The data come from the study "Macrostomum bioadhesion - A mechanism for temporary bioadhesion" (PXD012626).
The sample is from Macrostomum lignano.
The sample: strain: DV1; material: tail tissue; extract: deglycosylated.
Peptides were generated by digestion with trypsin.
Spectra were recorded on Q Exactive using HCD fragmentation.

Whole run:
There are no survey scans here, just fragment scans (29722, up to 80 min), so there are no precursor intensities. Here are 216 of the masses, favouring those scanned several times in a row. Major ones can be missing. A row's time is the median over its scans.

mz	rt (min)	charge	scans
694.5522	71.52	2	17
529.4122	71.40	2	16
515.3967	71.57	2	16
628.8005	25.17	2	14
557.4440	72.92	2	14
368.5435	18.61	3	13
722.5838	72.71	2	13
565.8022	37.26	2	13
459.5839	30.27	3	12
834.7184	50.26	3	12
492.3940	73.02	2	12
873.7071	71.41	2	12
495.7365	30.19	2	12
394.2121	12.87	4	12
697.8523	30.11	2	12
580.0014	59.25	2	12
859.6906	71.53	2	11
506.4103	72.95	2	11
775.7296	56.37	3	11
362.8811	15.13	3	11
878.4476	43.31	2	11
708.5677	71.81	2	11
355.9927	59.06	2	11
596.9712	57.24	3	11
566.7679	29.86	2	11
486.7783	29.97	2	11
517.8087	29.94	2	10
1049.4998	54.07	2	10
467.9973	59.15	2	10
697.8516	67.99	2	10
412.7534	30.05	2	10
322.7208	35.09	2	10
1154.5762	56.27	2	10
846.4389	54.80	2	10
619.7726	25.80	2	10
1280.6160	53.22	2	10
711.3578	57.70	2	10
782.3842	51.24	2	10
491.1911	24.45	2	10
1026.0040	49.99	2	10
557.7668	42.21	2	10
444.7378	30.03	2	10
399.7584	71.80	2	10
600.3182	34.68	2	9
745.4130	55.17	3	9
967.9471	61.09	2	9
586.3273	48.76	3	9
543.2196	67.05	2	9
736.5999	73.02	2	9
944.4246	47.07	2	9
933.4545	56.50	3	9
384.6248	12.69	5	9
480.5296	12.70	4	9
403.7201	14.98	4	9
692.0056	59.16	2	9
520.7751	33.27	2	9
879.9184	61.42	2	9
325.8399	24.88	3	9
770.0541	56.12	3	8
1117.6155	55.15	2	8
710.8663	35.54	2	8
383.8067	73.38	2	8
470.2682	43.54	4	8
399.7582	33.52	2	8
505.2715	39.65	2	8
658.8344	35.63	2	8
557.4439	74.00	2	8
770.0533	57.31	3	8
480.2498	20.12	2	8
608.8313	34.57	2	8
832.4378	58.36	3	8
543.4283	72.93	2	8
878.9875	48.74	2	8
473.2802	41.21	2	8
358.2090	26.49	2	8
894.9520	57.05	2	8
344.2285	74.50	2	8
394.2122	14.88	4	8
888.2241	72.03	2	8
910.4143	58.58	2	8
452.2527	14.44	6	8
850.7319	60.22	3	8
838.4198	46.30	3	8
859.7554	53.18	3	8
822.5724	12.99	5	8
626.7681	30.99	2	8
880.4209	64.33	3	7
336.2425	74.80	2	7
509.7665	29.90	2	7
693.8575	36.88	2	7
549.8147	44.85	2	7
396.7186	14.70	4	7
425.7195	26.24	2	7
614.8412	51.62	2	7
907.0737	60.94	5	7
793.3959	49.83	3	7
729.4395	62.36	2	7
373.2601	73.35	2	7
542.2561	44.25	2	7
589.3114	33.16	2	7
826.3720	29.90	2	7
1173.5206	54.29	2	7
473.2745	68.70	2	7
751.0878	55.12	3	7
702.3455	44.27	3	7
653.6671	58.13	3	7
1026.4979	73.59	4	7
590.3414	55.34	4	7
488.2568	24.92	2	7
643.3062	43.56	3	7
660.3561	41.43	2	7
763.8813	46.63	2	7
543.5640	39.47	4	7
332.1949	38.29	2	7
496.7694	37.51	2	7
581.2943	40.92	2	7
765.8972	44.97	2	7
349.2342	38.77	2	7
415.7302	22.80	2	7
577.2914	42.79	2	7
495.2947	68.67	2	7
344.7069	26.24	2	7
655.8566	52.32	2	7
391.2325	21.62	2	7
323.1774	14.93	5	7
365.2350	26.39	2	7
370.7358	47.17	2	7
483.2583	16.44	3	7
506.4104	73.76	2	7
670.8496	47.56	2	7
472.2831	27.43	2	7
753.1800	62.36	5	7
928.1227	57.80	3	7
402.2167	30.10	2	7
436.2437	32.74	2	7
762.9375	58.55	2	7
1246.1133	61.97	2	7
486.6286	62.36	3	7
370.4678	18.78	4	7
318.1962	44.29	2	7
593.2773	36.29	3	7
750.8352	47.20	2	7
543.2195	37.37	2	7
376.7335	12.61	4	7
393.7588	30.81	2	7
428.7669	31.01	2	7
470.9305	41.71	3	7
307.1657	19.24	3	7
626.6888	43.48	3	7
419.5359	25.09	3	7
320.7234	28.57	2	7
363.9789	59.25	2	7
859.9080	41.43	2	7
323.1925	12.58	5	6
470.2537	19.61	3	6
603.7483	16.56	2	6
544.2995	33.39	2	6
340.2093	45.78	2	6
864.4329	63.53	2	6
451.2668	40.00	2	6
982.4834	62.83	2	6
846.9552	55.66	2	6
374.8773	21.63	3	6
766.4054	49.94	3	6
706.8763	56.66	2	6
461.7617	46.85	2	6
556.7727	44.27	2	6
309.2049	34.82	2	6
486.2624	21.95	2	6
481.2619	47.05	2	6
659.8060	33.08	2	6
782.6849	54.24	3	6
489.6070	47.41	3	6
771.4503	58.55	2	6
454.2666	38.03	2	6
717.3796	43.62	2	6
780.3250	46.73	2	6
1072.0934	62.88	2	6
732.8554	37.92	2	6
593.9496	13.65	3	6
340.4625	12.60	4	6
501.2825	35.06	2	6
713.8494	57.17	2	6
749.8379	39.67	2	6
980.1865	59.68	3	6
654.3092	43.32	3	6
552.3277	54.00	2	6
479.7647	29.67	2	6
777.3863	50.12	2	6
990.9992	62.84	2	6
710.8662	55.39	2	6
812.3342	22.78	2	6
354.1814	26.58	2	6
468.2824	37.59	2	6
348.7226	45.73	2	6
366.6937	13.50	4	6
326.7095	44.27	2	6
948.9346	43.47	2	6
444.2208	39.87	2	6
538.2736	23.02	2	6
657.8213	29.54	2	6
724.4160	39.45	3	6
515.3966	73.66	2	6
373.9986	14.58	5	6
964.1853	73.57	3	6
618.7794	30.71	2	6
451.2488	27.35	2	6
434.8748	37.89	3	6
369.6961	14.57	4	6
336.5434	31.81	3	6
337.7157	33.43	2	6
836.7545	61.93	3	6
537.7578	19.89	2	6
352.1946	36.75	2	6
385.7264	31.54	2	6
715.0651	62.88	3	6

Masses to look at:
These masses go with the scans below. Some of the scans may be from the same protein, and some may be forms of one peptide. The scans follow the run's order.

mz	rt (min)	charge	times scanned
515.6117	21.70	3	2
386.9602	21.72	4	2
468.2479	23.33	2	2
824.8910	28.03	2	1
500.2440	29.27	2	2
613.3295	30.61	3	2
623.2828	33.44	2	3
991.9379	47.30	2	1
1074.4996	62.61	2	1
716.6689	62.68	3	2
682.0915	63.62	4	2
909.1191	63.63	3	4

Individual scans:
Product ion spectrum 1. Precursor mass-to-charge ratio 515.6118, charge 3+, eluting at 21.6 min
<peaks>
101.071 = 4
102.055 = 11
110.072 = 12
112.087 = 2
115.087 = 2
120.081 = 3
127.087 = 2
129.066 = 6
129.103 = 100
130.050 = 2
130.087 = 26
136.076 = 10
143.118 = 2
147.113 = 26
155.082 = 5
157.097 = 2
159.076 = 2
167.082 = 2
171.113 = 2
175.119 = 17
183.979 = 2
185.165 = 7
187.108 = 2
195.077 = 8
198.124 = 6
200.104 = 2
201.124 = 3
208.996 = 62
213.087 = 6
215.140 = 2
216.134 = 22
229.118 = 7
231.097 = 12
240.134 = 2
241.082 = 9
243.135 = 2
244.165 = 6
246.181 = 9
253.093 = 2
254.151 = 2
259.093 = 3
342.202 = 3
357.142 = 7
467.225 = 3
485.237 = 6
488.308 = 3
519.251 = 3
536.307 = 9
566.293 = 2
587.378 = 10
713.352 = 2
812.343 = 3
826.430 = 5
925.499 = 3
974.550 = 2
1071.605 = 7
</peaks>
Ions assigned: a1 102.055, y1-H2O 129.103, y1-NH3 130.087, y1 147.113, a2 231.097, b2-H2O 241.082, y2 246.181, b2 259.093, int. VEL 342.202, int. PGSD 357.142, int. PGSDK 485.237, y4 488.308, y10^2 536.307, y5 587.378, b8-H2O 812.343, y9 974.550, y10 1071.605
ID: EESKPGSDKVELVK
Probability correct: 0.99
Protein: Uncharacterized protein (BOX15_Mlig021321g1, A0A267E929)

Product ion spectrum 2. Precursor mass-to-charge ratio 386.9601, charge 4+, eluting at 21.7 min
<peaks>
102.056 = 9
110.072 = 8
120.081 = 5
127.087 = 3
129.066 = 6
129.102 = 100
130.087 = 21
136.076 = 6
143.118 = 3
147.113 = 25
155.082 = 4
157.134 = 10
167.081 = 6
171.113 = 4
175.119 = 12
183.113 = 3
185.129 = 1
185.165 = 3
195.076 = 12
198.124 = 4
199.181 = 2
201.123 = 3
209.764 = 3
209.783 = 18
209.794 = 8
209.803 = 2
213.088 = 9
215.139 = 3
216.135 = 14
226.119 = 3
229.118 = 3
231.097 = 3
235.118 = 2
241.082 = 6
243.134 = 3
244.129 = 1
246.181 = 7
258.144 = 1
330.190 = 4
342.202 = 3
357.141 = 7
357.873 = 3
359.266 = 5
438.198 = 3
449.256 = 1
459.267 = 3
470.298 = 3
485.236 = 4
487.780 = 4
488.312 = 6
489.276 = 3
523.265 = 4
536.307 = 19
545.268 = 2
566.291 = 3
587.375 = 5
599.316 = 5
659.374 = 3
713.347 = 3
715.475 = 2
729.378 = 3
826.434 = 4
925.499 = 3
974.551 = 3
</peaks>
Same neutral mass as scan 1, in a different charge state and at about the same time. Recurring here: scan 1's y1, y2, y4, y5, y9 and y10^2.
Ions assigned: a1 102.056, y1-H2O 129.102, y1-NH3 130.087, y1 147.113, a2 231.097, b2-H2O 241.082, y2 246.181, int. VEL 342.202, int. PGSD 357.141, y10^3 357.873, y3 359.266, y8^2 459.267, y4-H2O 470.298, int. PGSDK 485.236, y9^2 487.780, y4 488.312, y10^2 536.307, y5 587.375, y6 715.475, y9 974.551
ID: EESKPGSDKVELVK
Probability correct: 0.99
Protein: Uncharacterized protein (BOX15_Mlig021321g1, A0A267E929)

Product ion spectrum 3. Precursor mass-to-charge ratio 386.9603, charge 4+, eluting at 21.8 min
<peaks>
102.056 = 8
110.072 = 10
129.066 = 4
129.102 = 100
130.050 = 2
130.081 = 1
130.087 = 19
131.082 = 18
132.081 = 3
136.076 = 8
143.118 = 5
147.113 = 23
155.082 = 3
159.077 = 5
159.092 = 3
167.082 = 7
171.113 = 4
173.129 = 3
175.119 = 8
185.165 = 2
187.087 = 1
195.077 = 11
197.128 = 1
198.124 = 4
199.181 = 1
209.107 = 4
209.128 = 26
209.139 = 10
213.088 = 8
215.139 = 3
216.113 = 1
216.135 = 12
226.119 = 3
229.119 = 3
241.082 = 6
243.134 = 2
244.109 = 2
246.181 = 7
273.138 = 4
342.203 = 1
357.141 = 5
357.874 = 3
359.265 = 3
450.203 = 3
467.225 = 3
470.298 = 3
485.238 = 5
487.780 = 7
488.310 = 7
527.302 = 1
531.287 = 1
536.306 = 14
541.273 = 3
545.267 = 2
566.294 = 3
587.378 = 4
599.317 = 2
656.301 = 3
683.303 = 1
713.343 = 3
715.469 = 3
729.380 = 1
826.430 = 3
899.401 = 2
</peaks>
Same precursor as scan 2 and at about the same time. Recurring here: that scan's y2, y3, y4, y5, y6, y9^2, y10^2 and y10^3.
Ions assigned: a1 102.056, y1-H2O 129.102, y1-NH3 130.087, y1 147.113, b2-H2O 241.082, y2 246.181, int. VEL 342.203, int. PGSD 357.141, y10^3 357.874, y3 359.265, y4-H2O 470.298, int. PGSDK 485.238, y9^2 487.780, y4 488.310, y10-H2O^2 527.302, y10^2 536.306, y5 587.378, y6 715.469
ID: EESKPGSDKVELVK
Probability correct: 0.99
Protein: Uncharacterized protein (BOX15_Mlig021321g1, A0A267E929)

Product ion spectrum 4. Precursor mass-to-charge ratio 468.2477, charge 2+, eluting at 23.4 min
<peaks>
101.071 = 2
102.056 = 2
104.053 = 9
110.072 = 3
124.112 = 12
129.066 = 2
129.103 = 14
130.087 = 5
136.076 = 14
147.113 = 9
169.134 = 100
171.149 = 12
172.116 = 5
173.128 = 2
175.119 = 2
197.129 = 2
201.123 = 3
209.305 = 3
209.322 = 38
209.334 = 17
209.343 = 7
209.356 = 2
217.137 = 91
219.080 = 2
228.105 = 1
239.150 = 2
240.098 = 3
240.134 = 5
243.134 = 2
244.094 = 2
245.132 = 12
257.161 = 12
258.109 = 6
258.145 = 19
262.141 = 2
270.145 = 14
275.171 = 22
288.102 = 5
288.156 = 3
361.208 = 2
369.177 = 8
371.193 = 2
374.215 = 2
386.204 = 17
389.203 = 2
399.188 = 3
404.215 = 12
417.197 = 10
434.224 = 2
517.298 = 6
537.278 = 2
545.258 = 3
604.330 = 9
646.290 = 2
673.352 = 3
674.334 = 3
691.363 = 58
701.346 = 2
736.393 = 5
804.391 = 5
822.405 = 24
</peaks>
Ions assigned: immonium Q 101.071, immonium E 102.056, immonium M 104.053, y1-H2O 129.103, y1-NH3 130.087, y1 147.113, int. SI-CO 173.128, int. SI 201.123, a2 217.137, int. MS 219.080, int. EQ-H2O 240.098, int. IE 243.134, b2 245.132, y2-H2O 257.161, int. EQ 258.109, y2-NH3 258.145, int. SSI-H2O 270.145, y2 275.171, int. SSI 288.156, int. IEQ 371.193, y3-H2O 386.204, y3 404.215, int. SSIE 417.197, y4 517.298, y5 604.330, y6-H2O 673.352, y6-NH3 674.334, y6 691.363, y7-H2O 804.391, y7 822.405
ID: IMSSIEQK
Probability correct: 0.99
Protein: Uncharacterized protein (BOX15_Mlig021321g1, A0A267E929)

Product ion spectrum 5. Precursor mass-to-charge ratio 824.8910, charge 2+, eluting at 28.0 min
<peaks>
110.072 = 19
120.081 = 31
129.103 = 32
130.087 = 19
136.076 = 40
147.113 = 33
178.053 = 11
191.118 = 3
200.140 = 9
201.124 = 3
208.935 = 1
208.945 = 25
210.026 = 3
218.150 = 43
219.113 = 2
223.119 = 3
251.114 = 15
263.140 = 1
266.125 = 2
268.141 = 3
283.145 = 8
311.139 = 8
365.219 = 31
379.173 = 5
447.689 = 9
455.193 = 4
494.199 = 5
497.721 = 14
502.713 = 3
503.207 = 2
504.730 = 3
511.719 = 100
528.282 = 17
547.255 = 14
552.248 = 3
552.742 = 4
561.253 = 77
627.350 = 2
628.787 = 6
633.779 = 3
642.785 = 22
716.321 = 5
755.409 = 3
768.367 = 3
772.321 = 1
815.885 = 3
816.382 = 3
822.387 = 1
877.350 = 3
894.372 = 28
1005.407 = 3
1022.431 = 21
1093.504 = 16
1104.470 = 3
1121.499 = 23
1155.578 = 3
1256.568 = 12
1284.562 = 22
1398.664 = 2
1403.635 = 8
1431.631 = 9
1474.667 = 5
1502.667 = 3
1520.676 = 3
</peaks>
Ions assigned: immonium H 110.072, immonium F 120.081, y1-H2O 129.103, y1-NH3 130.087, immonium Y 136.076, y1 147.113, int. FA-CO 191.118, y2-H2O 200.140, y2-NH3 201.124, y2 218.150, int. FA 219.113, a2 223.119, b2 251.114, int. VY 263.140, int. HQ 266.125, int. YF-CO 283.145, int. YF 311.139, y3 365.219, b3 379.173, b7^2 447.689, b4 494.199, b8-H2O^2 502.713, b8-NH3^2 503.207, b8^2 511.719, y4 528.282, b9-H2O^2 552.248, b9-NH3^2 552.742, b9^2 561.253, y5 627.350, b10-H2O^2 633.779, b10^2 642.785, b11^2 716.321, y6 755.409, y12^2 768.367, precursor-H2O^2 815.885, precursor-NH3^2 816.382, b7-NH3 877.350, b7 894.372, b8-NH3 1005.407, b8 1022.431, a9 1093.504, b9-NH3 1104.470, b9 1121.499, y9 1155.578, a10 1256.568, b10 1284.562, y11 1398.664, a11 1403.635, b11 1431.631, a12 1474.667, b12 1502.667
ID: (ac)-AHQDREDQVYFAK
Probability correct: 0.99
Protein: Uncharacterized protein (BOX15_Mlig021321g1, A0A267E929)

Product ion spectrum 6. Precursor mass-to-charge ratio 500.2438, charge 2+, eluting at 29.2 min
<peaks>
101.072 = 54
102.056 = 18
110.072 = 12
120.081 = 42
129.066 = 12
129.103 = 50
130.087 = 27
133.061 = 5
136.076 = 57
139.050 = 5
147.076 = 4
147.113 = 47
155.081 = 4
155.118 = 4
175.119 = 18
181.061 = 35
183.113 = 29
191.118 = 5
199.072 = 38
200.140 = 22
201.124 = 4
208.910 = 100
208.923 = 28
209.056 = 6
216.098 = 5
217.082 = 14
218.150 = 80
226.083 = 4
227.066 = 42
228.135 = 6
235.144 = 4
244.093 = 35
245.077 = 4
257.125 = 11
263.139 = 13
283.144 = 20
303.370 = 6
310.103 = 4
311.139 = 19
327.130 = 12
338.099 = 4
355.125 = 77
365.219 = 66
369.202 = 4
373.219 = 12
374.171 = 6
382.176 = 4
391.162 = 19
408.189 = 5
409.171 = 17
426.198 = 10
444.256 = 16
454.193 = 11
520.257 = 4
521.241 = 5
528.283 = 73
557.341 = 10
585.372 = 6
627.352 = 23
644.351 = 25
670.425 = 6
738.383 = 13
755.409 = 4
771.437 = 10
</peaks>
Compared with scan 5, this peptide measures about 649.29 Da lighter. The peaks in common include scan 5's y1, y2, y3, y4, y5 and y6. Shifted by that mass: that scan's b7 to 245.077 (b2 here).
Ions assigned: immonium Q 101.072, a1 102.056, immonium F 120.081, y1-H2O 129.103, y1-NH3 130.087, immonium Y 136.076, y1 147.113, y2-H2O 200.140, y2-NH3 201.124, int. DQ-CO 216.098, a2 217.082, y2 218.150, b2-H2O 227.066, int. QV 228.135, int. VY-CO 235.144, int. DQ 244.093, b2 245.077, int. VY 263.139, int. YF-CO 283.144, int. YF 311.139, b3-H2O 355.125, y3 365.219, int. YFA 382.176, b4-H2O 454.193, y4 528.283, y5 627.352, y6-NH3 738.383, y6 755.409
ID: EDQVYFAK
Probability correct: 0.99
Protein: Uncharacterized protein (BOX15_Mlig021321g1, A0A267E929)

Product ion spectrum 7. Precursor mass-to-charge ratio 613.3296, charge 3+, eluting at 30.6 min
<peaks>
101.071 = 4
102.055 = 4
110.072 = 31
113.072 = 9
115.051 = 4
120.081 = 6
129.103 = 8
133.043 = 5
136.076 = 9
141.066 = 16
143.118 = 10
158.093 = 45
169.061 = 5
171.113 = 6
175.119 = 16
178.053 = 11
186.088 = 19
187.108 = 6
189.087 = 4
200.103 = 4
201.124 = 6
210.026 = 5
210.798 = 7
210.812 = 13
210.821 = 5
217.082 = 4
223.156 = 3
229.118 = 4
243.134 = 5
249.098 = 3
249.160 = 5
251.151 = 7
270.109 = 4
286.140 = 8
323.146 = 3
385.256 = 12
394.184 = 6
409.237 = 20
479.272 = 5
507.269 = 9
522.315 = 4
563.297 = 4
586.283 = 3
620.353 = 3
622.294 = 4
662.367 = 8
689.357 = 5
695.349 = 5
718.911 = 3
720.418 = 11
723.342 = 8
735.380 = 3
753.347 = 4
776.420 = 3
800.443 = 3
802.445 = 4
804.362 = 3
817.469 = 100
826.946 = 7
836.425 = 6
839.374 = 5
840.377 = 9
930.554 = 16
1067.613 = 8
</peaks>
Ions assigned: immonium H 110.072, a2 158.093, b2-NH3 169.061, y1 175.119, b2 186.088, int. TD-CO 189.087, int. DI-CO 201.124, int. TD 217.082, int. HL-CO 223.156, int. DI 229.118, int. HL 251.151, b3-NH3 270.109, int. NAH 323.146, y3 385.256, int. ANAH 394.184, y7^2 409.237, y4 522.315, b6 586.283, y12^2 662.367, y13^2 718.911, y6 720.418, b8-H2O 753.347, y14^2 776.420, y7-NH3 800.443, y7 817.469, y15^2 826.946, y8 930.554, y9 1067.613
ID: NATDIANAHLPPTHPIR
Probability correct: 0.99
Protein: Uncharacterized protein (BOX15_Mlig021321g1, A0A267E929)

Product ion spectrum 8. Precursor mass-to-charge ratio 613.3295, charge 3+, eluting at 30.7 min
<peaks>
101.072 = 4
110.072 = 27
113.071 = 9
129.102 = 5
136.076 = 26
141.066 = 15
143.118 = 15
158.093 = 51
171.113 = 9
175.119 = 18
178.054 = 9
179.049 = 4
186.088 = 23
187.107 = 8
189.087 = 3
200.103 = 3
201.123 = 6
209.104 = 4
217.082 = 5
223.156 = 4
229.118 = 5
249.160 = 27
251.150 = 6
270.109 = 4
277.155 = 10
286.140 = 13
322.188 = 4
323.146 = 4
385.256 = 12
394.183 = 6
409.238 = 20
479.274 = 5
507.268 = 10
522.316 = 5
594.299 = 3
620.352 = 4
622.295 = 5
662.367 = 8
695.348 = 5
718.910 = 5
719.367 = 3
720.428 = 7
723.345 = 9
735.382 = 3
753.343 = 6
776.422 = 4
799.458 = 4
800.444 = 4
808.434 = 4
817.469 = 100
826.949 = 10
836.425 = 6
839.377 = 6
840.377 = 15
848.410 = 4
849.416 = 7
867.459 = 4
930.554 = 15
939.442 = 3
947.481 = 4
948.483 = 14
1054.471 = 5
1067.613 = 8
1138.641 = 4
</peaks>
The same precursor as scan 7 and at about the same time. Shared peaks include scan 7's y7, y7^2, y8, y9, y12^2, y13^2, y14^2 and y15^2.
Ions assigned: immonium H 110.072, a2 158.093, y1 175.119, b2 186.088, int. TD-CO 189.087, int. DI-CO 201.123, int. AH 209.104, int. TD 217.082, int. HL-CO 223.156, int. DI 229.118, int. HL 251.150, b3-NH3 270.109, int. AHL 322.188, int. NAH 323.146, y3 385.256, int. ANAH 394.183, y7^2 409.238, y4 522.316, y12^2 662.367, y13^2 718.910, y14^2 776.422, y7-H2O 799.458, y7-NH3 800.444, y7 817.469, y15^2 826.949, y8 930.554, y9 1067.613, y10 1138.641
ID: NATDIANAHLPPTHPIR
Probability correct: 0.99
Protein: Uncharacterized protein (BOX15_Mlig021321g1, A0A267E929)

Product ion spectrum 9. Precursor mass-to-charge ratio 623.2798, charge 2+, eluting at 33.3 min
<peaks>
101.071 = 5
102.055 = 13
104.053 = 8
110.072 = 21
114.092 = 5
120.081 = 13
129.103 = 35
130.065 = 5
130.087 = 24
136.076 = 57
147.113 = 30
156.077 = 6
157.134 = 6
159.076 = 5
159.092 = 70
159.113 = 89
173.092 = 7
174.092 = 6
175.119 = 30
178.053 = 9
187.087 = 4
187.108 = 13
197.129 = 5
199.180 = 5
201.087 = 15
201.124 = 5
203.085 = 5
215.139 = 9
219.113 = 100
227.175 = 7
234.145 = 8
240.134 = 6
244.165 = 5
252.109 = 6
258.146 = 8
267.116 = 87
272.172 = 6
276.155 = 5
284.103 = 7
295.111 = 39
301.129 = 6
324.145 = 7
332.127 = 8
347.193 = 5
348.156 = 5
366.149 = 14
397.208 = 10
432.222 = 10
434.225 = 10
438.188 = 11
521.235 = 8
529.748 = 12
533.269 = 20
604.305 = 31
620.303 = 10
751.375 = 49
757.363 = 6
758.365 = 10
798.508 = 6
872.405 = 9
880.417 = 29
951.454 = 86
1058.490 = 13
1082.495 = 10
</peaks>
Ions assigned: immonium E 102.055, immonium M 104.053, immonium F 120.081, immonium Y 136.076, int. TG 159.076, int. AT 173.092, y1 175.119, int. AE 201.087, int. MA 203.085, int. FA 219.113, a2 267.116, b2 295.111, int. MAE 332.127, int. AEF 348.156, b3 366.149, y4 432.222, y5 533.269, y6 604.305, y7 751.375, y8 880.417, y9 951.454, y10 1082.495
ID: YMAEFATGAER
Probability correct: 0.90
Protein: Uncharacterized protein (BOX15_Mlig021321g1, A0A267E929)

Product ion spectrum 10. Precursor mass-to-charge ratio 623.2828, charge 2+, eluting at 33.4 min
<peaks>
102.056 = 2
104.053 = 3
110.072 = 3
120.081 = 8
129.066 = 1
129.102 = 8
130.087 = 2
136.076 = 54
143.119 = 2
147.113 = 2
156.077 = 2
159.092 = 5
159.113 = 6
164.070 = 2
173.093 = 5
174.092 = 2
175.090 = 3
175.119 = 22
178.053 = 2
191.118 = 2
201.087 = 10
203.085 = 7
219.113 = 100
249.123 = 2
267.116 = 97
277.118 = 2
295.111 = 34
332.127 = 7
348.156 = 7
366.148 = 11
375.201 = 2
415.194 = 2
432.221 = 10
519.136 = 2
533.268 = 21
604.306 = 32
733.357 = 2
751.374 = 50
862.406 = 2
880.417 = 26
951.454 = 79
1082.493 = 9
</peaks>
Same precursor as scan 9 and at about the same time. The peaks in common include scan 9's y1, y4, y5, y6, y7, y8, y9 and y10.
Ions assigned: immonium E 102.056, immonium M 104.053, immonium F 120.081, int. GA 129.066, immonium Y 136.076, int. AT 173.093, int. MA-CO 175.090, y1 175.119, int. FA-CO 191.118, int. AE 201.087, int. MA 203.085, int. FA 219.113, int. EF-CO 249.123, a2 267.116, int. EF 277.118, b2 295.111, int. MAE 332.127, int. AEF 348.156, b3 366.148, y3 375.201, y4-NH3 415.194, y4 432.221, y5 533.268, y6 604.306, y7-H2O 733.357, y7 751.374, y8-H2O 862.406, y8 880.417, y9 951.454, y10 1082.493
ID: YMAEFATGAER
Probability correct: 0.99
Protein: Uncharacterized protein (BOX15_Mlig021321g1, A0A267E929)

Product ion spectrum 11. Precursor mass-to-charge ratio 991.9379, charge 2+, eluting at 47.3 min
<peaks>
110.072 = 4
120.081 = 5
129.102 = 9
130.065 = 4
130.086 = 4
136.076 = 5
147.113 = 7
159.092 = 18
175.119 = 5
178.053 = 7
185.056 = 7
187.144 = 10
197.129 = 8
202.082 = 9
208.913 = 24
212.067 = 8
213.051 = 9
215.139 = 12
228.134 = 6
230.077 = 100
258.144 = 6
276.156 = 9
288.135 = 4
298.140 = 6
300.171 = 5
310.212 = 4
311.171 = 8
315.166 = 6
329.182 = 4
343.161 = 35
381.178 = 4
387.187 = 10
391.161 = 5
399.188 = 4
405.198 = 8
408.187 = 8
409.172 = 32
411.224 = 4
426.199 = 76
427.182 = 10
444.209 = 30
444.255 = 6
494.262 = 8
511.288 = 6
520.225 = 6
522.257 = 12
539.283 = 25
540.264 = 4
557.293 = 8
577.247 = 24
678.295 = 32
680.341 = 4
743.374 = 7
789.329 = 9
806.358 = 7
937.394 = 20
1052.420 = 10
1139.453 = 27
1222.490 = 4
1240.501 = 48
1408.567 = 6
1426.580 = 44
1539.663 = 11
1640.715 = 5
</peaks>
Ions assigned: y1-H2O 129.102, y1-NH3 130.086, y1 147.113, immonium W 159.092, int. LT-CO 187.144, int. LT-H2O 197.129, a2 202.082, b2-H2O 212.067, b2-NH3 213.051, int. LT 215.139, int. NL 228.134, b2 230.077, y2-H2O 258.144, y2 276.156, int. WT 288.135, int. LW 300.171, int. NLT-H2O 311.171, a3 315.166, int. NLT 329.182, b3 343.161, y3-H2O 387.187, y3 405.198, b4-H2O 426.199, b4-NH3 427.182, b4 444.209, y4 520.225, b5-H2O 539.283, b5-NH3 540.264, b5 557.293, y5 577.247, y6 678.295, b6 743.374, y7-NH3 789.329, y7 806.358, y8 937.394, y9 1052.420, y10 1139.453, y11-H2O 1222.490, y11 1240.501, y12-H2O 1408.567, y12 1426.580, y13 1539.663, y14 1640.715
ID: DNLTLWTSDMQTGDEEK
Probability correct: 0.99
Protein: Uncharacterized protein (BOX15_Mlig021321g1, A0A267E929)

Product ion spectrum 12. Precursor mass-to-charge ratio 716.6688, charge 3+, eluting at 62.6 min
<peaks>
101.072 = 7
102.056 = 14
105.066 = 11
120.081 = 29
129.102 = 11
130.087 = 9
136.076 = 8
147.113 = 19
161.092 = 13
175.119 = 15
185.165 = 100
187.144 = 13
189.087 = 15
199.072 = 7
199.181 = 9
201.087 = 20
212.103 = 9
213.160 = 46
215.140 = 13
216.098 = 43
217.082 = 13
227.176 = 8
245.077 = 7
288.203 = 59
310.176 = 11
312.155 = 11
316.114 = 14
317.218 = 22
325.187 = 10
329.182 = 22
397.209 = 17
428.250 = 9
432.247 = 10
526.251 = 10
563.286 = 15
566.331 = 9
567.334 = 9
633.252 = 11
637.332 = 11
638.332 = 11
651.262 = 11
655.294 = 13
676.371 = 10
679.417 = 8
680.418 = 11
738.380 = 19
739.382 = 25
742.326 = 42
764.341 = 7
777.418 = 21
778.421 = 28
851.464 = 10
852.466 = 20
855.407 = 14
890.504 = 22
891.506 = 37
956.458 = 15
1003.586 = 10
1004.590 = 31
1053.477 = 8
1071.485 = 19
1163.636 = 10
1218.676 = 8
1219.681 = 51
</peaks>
Ions assigned: immonium E 102.056, immonium F 120.081, y1-H2O 129.102, y1-NH3 130.087, immonium Y 136.076, y1 147.113, a2 161.092, b2 189.087, y2 310.176, int. DEA 316.114, y3 397.209, y4 526.251, b6-H2O 633.252, b6 651.262, y5 655.294, y6 742.326, b7 764.341, y7 855.407, y8 956.458, y9-H2O 1053.477, y9 1071.485
ID: TSFDEAIAELDTLSEESYK
Probability correct: 0.99
Protein: Uncharacterized protein (BOX15_Mlig021321g1, A0A267E929)

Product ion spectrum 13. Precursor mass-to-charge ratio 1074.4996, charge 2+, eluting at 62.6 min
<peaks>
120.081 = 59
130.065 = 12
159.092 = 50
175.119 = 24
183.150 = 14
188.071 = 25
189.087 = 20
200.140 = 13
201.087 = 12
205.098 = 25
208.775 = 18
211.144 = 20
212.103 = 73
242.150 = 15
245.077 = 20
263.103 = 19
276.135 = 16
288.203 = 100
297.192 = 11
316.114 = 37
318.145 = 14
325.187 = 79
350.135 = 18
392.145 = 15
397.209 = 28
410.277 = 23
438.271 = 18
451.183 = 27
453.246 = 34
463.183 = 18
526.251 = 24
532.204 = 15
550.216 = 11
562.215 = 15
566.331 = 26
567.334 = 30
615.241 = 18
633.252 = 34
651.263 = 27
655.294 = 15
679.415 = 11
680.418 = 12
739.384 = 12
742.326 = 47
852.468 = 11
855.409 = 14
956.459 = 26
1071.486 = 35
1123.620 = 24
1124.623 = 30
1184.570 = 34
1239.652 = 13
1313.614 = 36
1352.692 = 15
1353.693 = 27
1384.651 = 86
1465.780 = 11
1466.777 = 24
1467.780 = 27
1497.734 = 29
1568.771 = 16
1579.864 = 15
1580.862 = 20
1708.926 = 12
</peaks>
Same neutral mass as scan 12, at another charge and at about the same time. The peaks in common include that scan's b6, y3, y4, y5, y6, y7, y8 and y9.
Ions assigned: immonium F 120.081, b2 189.087, int. DEA 316.114, b3-H2O 318.145, int. SFD 350.135, int. FDE 392.145, y3 397.209, b4 451.183, int. FDEA 463.183, y4 526.251, b5-H2O 562.215, b6-H2O 633.252, b6 651.263, y5 655.294, y6 742.326, y7 855.409, y8 956.459, y9 1071.486, y10 1184.570, y11 1313.614, y12 1384.651, y13 1497.734, y14 1568.771
ID: TSFDEAIAELDTLSEESYK
Probability correct: 0.99
Protein: Uncharacterized protein (BOX15_Mlig021321g1, A0A267E929)

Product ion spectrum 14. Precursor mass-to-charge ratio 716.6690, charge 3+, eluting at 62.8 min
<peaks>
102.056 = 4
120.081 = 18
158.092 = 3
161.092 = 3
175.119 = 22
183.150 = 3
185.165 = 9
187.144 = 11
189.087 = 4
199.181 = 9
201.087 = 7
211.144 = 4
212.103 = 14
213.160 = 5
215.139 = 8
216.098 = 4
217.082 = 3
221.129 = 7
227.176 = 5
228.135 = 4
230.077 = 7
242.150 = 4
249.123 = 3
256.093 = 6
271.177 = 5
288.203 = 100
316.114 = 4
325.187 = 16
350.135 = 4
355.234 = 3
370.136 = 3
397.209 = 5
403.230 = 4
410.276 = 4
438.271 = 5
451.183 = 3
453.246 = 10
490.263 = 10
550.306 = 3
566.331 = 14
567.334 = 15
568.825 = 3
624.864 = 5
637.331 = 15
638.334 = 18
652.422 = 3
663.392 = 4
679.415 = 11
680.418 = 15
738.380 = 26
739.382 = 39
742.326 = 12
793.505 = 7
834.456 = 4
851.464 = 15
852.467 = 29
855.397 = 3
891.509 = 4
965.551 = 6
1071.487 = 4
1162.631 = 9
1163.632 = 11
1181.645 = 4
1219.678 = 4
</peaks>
The same neutral mass as scan 13, at another charge and at about the same time. Shared peaks include scan 13's b2, b4, y3, y6 and y9.
Ions assigned: immonium E 102.056, immonium F 120.081, a2 161.092, b2 189.087, y3 397.209, b4 451.183, y6 742.326, y9 1071.487
ID: TSFDEAIAELDTLSEESYK
Probability correct: 0.90
Protein: Uncharacterized protein (BOX15_Mlig021321g1, A0A267E929)

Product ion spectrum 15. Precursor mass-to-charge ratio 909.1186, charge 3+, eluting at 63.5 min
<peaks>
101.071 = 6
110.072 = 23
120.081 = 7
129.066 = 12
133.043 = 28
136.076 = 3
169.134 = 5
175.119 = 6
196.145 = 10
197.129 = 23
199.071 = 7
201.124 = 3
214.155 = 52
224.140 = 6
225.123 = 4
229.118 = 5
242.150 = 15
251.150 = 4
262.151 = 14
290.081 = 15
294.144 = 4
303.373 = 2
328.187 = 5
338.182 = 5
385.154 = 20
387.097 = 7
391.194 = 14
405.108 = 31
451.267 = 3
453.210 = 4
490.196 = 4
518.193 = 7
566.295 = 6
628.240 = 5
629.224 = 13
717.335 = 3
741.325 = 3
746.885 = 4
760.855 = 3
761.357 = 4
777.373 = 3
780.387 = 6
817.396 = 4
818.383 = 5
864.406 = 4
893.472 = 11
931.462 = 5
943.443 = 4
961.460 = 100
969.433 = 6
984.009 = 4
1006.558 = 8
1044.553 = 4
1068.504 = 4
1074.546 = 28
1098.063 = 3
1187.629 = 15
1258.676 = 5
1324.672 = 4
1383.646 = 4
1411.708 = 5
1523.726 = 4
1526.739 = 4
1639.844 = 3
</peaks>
Ions assigned: a1 101.071, immonium H 110.072, immonium C(cam) 133.043, y1 175.119, int. TV 201.124, a2 214.155, b2-H2O 224.140, b2-NH3 225.123, int. DI 229.118, b2 242.150, int. HL 251.150, y2 262.151, int. C(cam)E 290.081, y5-H2O^2 294.144, int. LDV 328.187, int. SHL 338.182, b3-NH3 385.154, int. C(cam)ED-H2O 387.097, y3 391.194, int. C(cam)ED 405.108, int. SHLI 451.267, int. LDSH 453.210, int. IC(cam)ED 518.193, b5-H2O 628.240, b5-NH3 629.224, b6-H2O 741.325, b13-H2O^2 760.855, b13-H2O^2+i 761.357, y7 777.373, b14-H2O^2 817.396, y8 864.406, y9-H2O 943.443, y9 961.460, b8-H2O 969.433, y18^2 984.009, b9-H2O 1068.504, y10 1074.546, y20^2 1098.063, y11 1187.629, b12-H2O 1383.646, y13 1411.708, y14 1526.739
ID: QIC(cam)EDILDVLDSHLIPSATVDESR
Probability correct: 0.99
Protein: Uncharacterized protein (BOX15_Mlig021321g1, A0A267E929)

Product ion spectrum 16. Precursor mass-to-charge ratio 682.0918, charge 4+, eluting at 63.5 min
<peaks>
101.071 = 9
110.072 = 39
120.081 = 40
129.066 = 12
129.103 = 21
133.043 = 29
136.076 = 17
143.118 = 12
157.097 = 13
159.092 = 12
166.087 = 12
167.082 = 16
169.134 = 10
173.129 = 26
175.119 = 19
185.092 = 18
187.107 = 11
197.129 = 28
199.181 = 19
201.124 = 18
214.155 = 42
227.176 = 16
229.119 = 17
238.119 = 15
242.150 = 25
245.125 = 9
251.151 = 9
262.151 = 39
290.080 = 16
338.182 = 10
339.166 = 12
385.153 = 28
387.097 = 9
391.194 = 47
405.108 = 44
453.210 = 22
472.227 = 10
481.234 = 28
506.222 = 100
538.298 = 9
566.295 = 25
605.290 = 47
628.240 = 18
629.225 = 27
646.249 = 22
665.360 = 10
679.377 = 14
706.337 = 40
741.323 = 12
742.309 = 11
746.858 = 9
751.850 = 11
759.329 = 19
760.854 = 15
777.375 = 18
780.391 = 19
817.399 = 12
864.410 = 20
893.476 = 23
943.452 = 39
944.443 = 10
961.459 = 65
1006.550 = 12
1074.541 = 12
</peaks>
Same neutral mass as scan 15, in a different charge state and at about the same time. The peaks in common include scan 15's b2, y1, y2, y3, y7, y8, y9 and y10.
Ions assigned: a1 101.071, immonium H 110.072, immonium C(cam) 133.043, int. PS-CO 157.097, int. PS-H2O 167.082, int. TV-CO 173.129, y1 175.119, int. PS 185.092, int. IL-CO 199.181, int. TV 201.124, a2 214.155, int. IL 227.176, int. DI 229.119, b2 242.150, y2-NH3 245.125, int. HL 251.151, y2 262.151, int. C(cam)E 290.080, int. SHL 338.182, b3-NH3 385.153, int. C(cam)ED-H2O 387.097, y3 391.194, int. C(cam)ED 405.108, int. LDSH 453.210, y9-H2O^2 472.227, y9^2 481.234, y4 506.222, y5 605.290, b5-H2O 628.240, b5-NH3 629.225, b5 646.249, y6 706.337, b6-H2O 741.323, b6-NH3 742.309, b6 759.329, b13-H2O^2 760.854, y7 777.375, b14-H2O^2 817.399, y8 864.410, y9-H2O 943.452, y9 961.459, y10 1074.541
ID: QIC(cam)EDILDVLDSHLIPSATVDESR
Probability correct: 0.99
Protein: Uncharacterized protein (BOX15_Mlig021321g1, A0A267E929)

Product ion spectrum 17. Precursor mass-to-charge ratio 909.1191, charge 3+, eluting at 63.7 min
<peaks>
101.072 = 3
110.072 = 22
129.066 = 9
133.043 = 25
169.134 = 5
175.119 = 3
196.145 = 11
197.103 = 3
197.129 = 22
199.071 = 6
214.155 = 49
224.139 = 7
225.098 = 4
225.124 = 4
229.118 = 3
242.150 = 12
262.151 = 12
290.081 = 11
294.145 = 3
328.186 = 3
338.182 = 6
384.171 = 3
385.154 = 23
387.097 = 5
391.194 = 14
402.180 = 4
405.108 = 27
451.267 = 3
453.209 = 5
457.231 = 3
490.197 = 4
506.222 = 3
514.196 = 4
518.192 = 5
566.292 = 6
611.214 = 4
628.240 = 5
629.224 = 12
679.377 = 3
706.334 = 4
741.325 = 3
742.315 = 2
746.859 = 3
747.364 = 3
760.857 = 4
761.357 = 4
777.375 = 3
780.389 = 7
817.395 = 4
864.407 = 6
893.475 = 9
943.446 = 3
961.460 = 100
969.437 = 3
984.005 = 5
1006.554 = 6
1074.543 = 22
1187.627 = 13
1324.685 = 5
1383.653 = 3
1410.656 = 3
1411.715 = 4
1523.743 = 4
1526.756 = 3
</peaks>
The same precursor as scan 15 and at about the same time. The peaks in common include that scan's y7, y8, y9, y10, y11, y13, y14 and y18^2.
Ions assigned: a1 101.072, immonium H 110.072, immonium C(cam) 133.043, y1 175.119, int. SH-CO 197.103, a2 214.155, b2-H2O 224.139, int. SH 225.098, b2-NH3 225.124, int. DI 229.118, b2 242.150, y2 262.151, int. C(cam)E 290.081, y5-H2O^2 294.145, int. LDV 328.186, int. SHL 338.182, b3-H2O 384.171, b3-NH3 385.154, int. C(cam)ED-H2O 387.097, y3 391.194, b3 402.180, int. C(cam)ED 405.108, int. SHLI 451.267, int. LDSH 453.209, int. DILD 457.231, y4 506.222, b4-NH3 514.196, int. IC(cam)ED 518.192, b5-H2O 628.240, b5-NH3 629.224, y6 706.334, b6-H2O 741.325, b6-NH3 742.315, b13-H2O^2 760.857, b13-H2O^2+i 761.357, y7 777.375, b14-H2O^2 817.395, y8 864.407, y9-H2O 943.446, y9 961.460, b8-H2O 969.437, y18^2 984.005, y10 1074.543, y11 1187.627, y12 1324.685, b12-H2O 1383.653, y13 1411.715, y14 1526.756
ID: QIC(cam)EDILDVLDSHLIPSATVDESR
Probability correct: 0.99
Protein: Uncharacterized protein (BOX15_Mlig021321g1, A0A267E929)

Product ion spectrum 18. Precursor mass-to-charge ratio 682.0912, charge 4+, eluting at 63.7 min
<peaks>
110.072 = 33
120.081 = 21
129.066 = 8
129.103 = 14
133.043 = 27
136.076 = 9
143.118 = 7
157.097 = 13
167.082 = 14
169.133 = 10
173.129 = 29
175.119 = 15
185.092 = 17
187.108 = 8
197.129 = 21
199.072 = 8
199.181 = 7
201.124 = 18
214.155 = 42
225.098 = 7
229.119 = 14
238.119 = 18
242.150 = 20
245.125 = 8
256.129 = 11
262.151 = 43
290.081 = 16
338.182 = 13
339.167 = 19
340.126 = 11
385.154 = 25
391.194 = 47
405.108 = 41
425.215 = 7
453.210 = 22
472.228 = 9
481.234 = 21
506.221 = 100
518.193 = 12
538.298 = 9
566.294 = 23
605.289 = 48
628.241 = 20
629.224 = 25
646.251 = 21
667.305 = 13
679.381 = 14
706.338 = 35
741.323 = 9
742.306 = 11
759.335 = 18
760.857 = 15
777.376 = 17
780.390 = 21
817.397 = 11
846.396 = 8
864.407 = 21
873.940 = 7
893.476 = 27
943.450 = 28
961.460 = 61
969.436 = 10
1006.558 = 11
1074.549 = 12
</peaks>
Same neutral mass as scan 17, in a different charge state and at about the same time. Shared peaks include that scan's y2, y3, y4, y6, y7, y8, y9 and y10.
Ions assigned: immonium H 110.072, immonium C(cam) 133.043, int. PS-CO 157.097, int. PS-H2O 167.082, int. TV-CO 173.129, y1 175.119, int. PS 185.092, int. TV 201.124, a2 214.155, int. SH 225.098, int. DI 229.119, int. PSA-H2O 238.119, b2 242.150, y2-NH3 245.125, int. PSA 256.129, y2 262.151, int. C(cam)E 290.081, int. SHL 338.182, int. DSH 340.126, b3-NH3 385.154, y3 391.194, int. C(cam)ED 405.108, int. LDSH 453.210, y9-H2O^2 472.228, y9^2 481.234, y4 506.221, int. IC(cam)ED 518.193, y5 605.289, b5-H2O 628.241, b5-NH3 629.224, b5 646.251, y6 706.338, b6-H2O 741.323, b6-NH3 742.306, b6 759.335, b13-H2O^2 760.857, y7 777.376, b14-H2O^2 817.397, y8-H2O 846.396, y8 864.407, b15-H2O^2 873.940, y9-H2O 943.450, y9 961.460, b8-H2O 969.436, y10 1074.549
ID: QIC(cam)EDILDVLDSHLIPSATVDESR
Probability correct: 0.99
Protein: Uncharacterized protein (BOX15_Mlig021321g1, A0A267E929)

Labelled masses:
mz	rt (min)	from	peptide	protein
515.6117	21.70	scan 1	EESKPGSDKVELVK	Uncharacterized protein (A0A267E929)
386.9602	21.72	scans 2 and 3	EESKPGSDKVELVK	Uncharacterized protein (A0A267E929)
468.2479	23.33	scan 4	IMSSIEQK	Uncharacterized protein (A0A267E929)
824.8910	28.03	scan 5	(ac)-AHQDREDQVYFAK	Uncharacterized protein (A0A267E929)
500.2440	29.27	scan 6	EDQVYFAK	Uncharacterized protein (A0A267E929)
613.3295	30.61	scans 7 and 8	NATDIANAHLPPTHPIR	Uncharacterized protein (A0A267E929)
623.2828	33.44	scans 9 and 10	YMAEFATGAER	Uncharacterized protein (A0A267E929)
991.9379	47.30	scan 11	DNLTLWTSDMQTGDEEK	Uncharacterized protein (A0A267E929)
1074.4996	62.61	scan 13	TSFDEAIAELDTLSEESYK	Uncharacterized protein (A0A267E929)
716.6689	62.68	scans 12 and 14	TSFDEAIAELDTLSEESYK	Uncharacterized protein (A0A267E929)
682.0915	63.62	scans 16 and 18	QIC(cam)EDILDVLDSHLIPSATVDESR	Uncharacterized protein (A0A267E929)
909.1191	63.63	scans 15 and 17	QIC(cam)EDILDVLDSHLIPSATVDESR	Uncharacterized protein (A0A267E929)

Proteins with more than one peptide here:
- Scans 1, 2, 3, 4, 5, 6, 7, 8, 9, 10, 11, 12, 13, 14, 15, 16, 17 and 18: 9 peptides of Uncharacterized protein (BOX15_Mlig021321g1, A0A267E929). These scans cover residues 2-14, 64-85, 97-120, 133-143, 156-172, 199-217 and 228-244 of its 252 residues.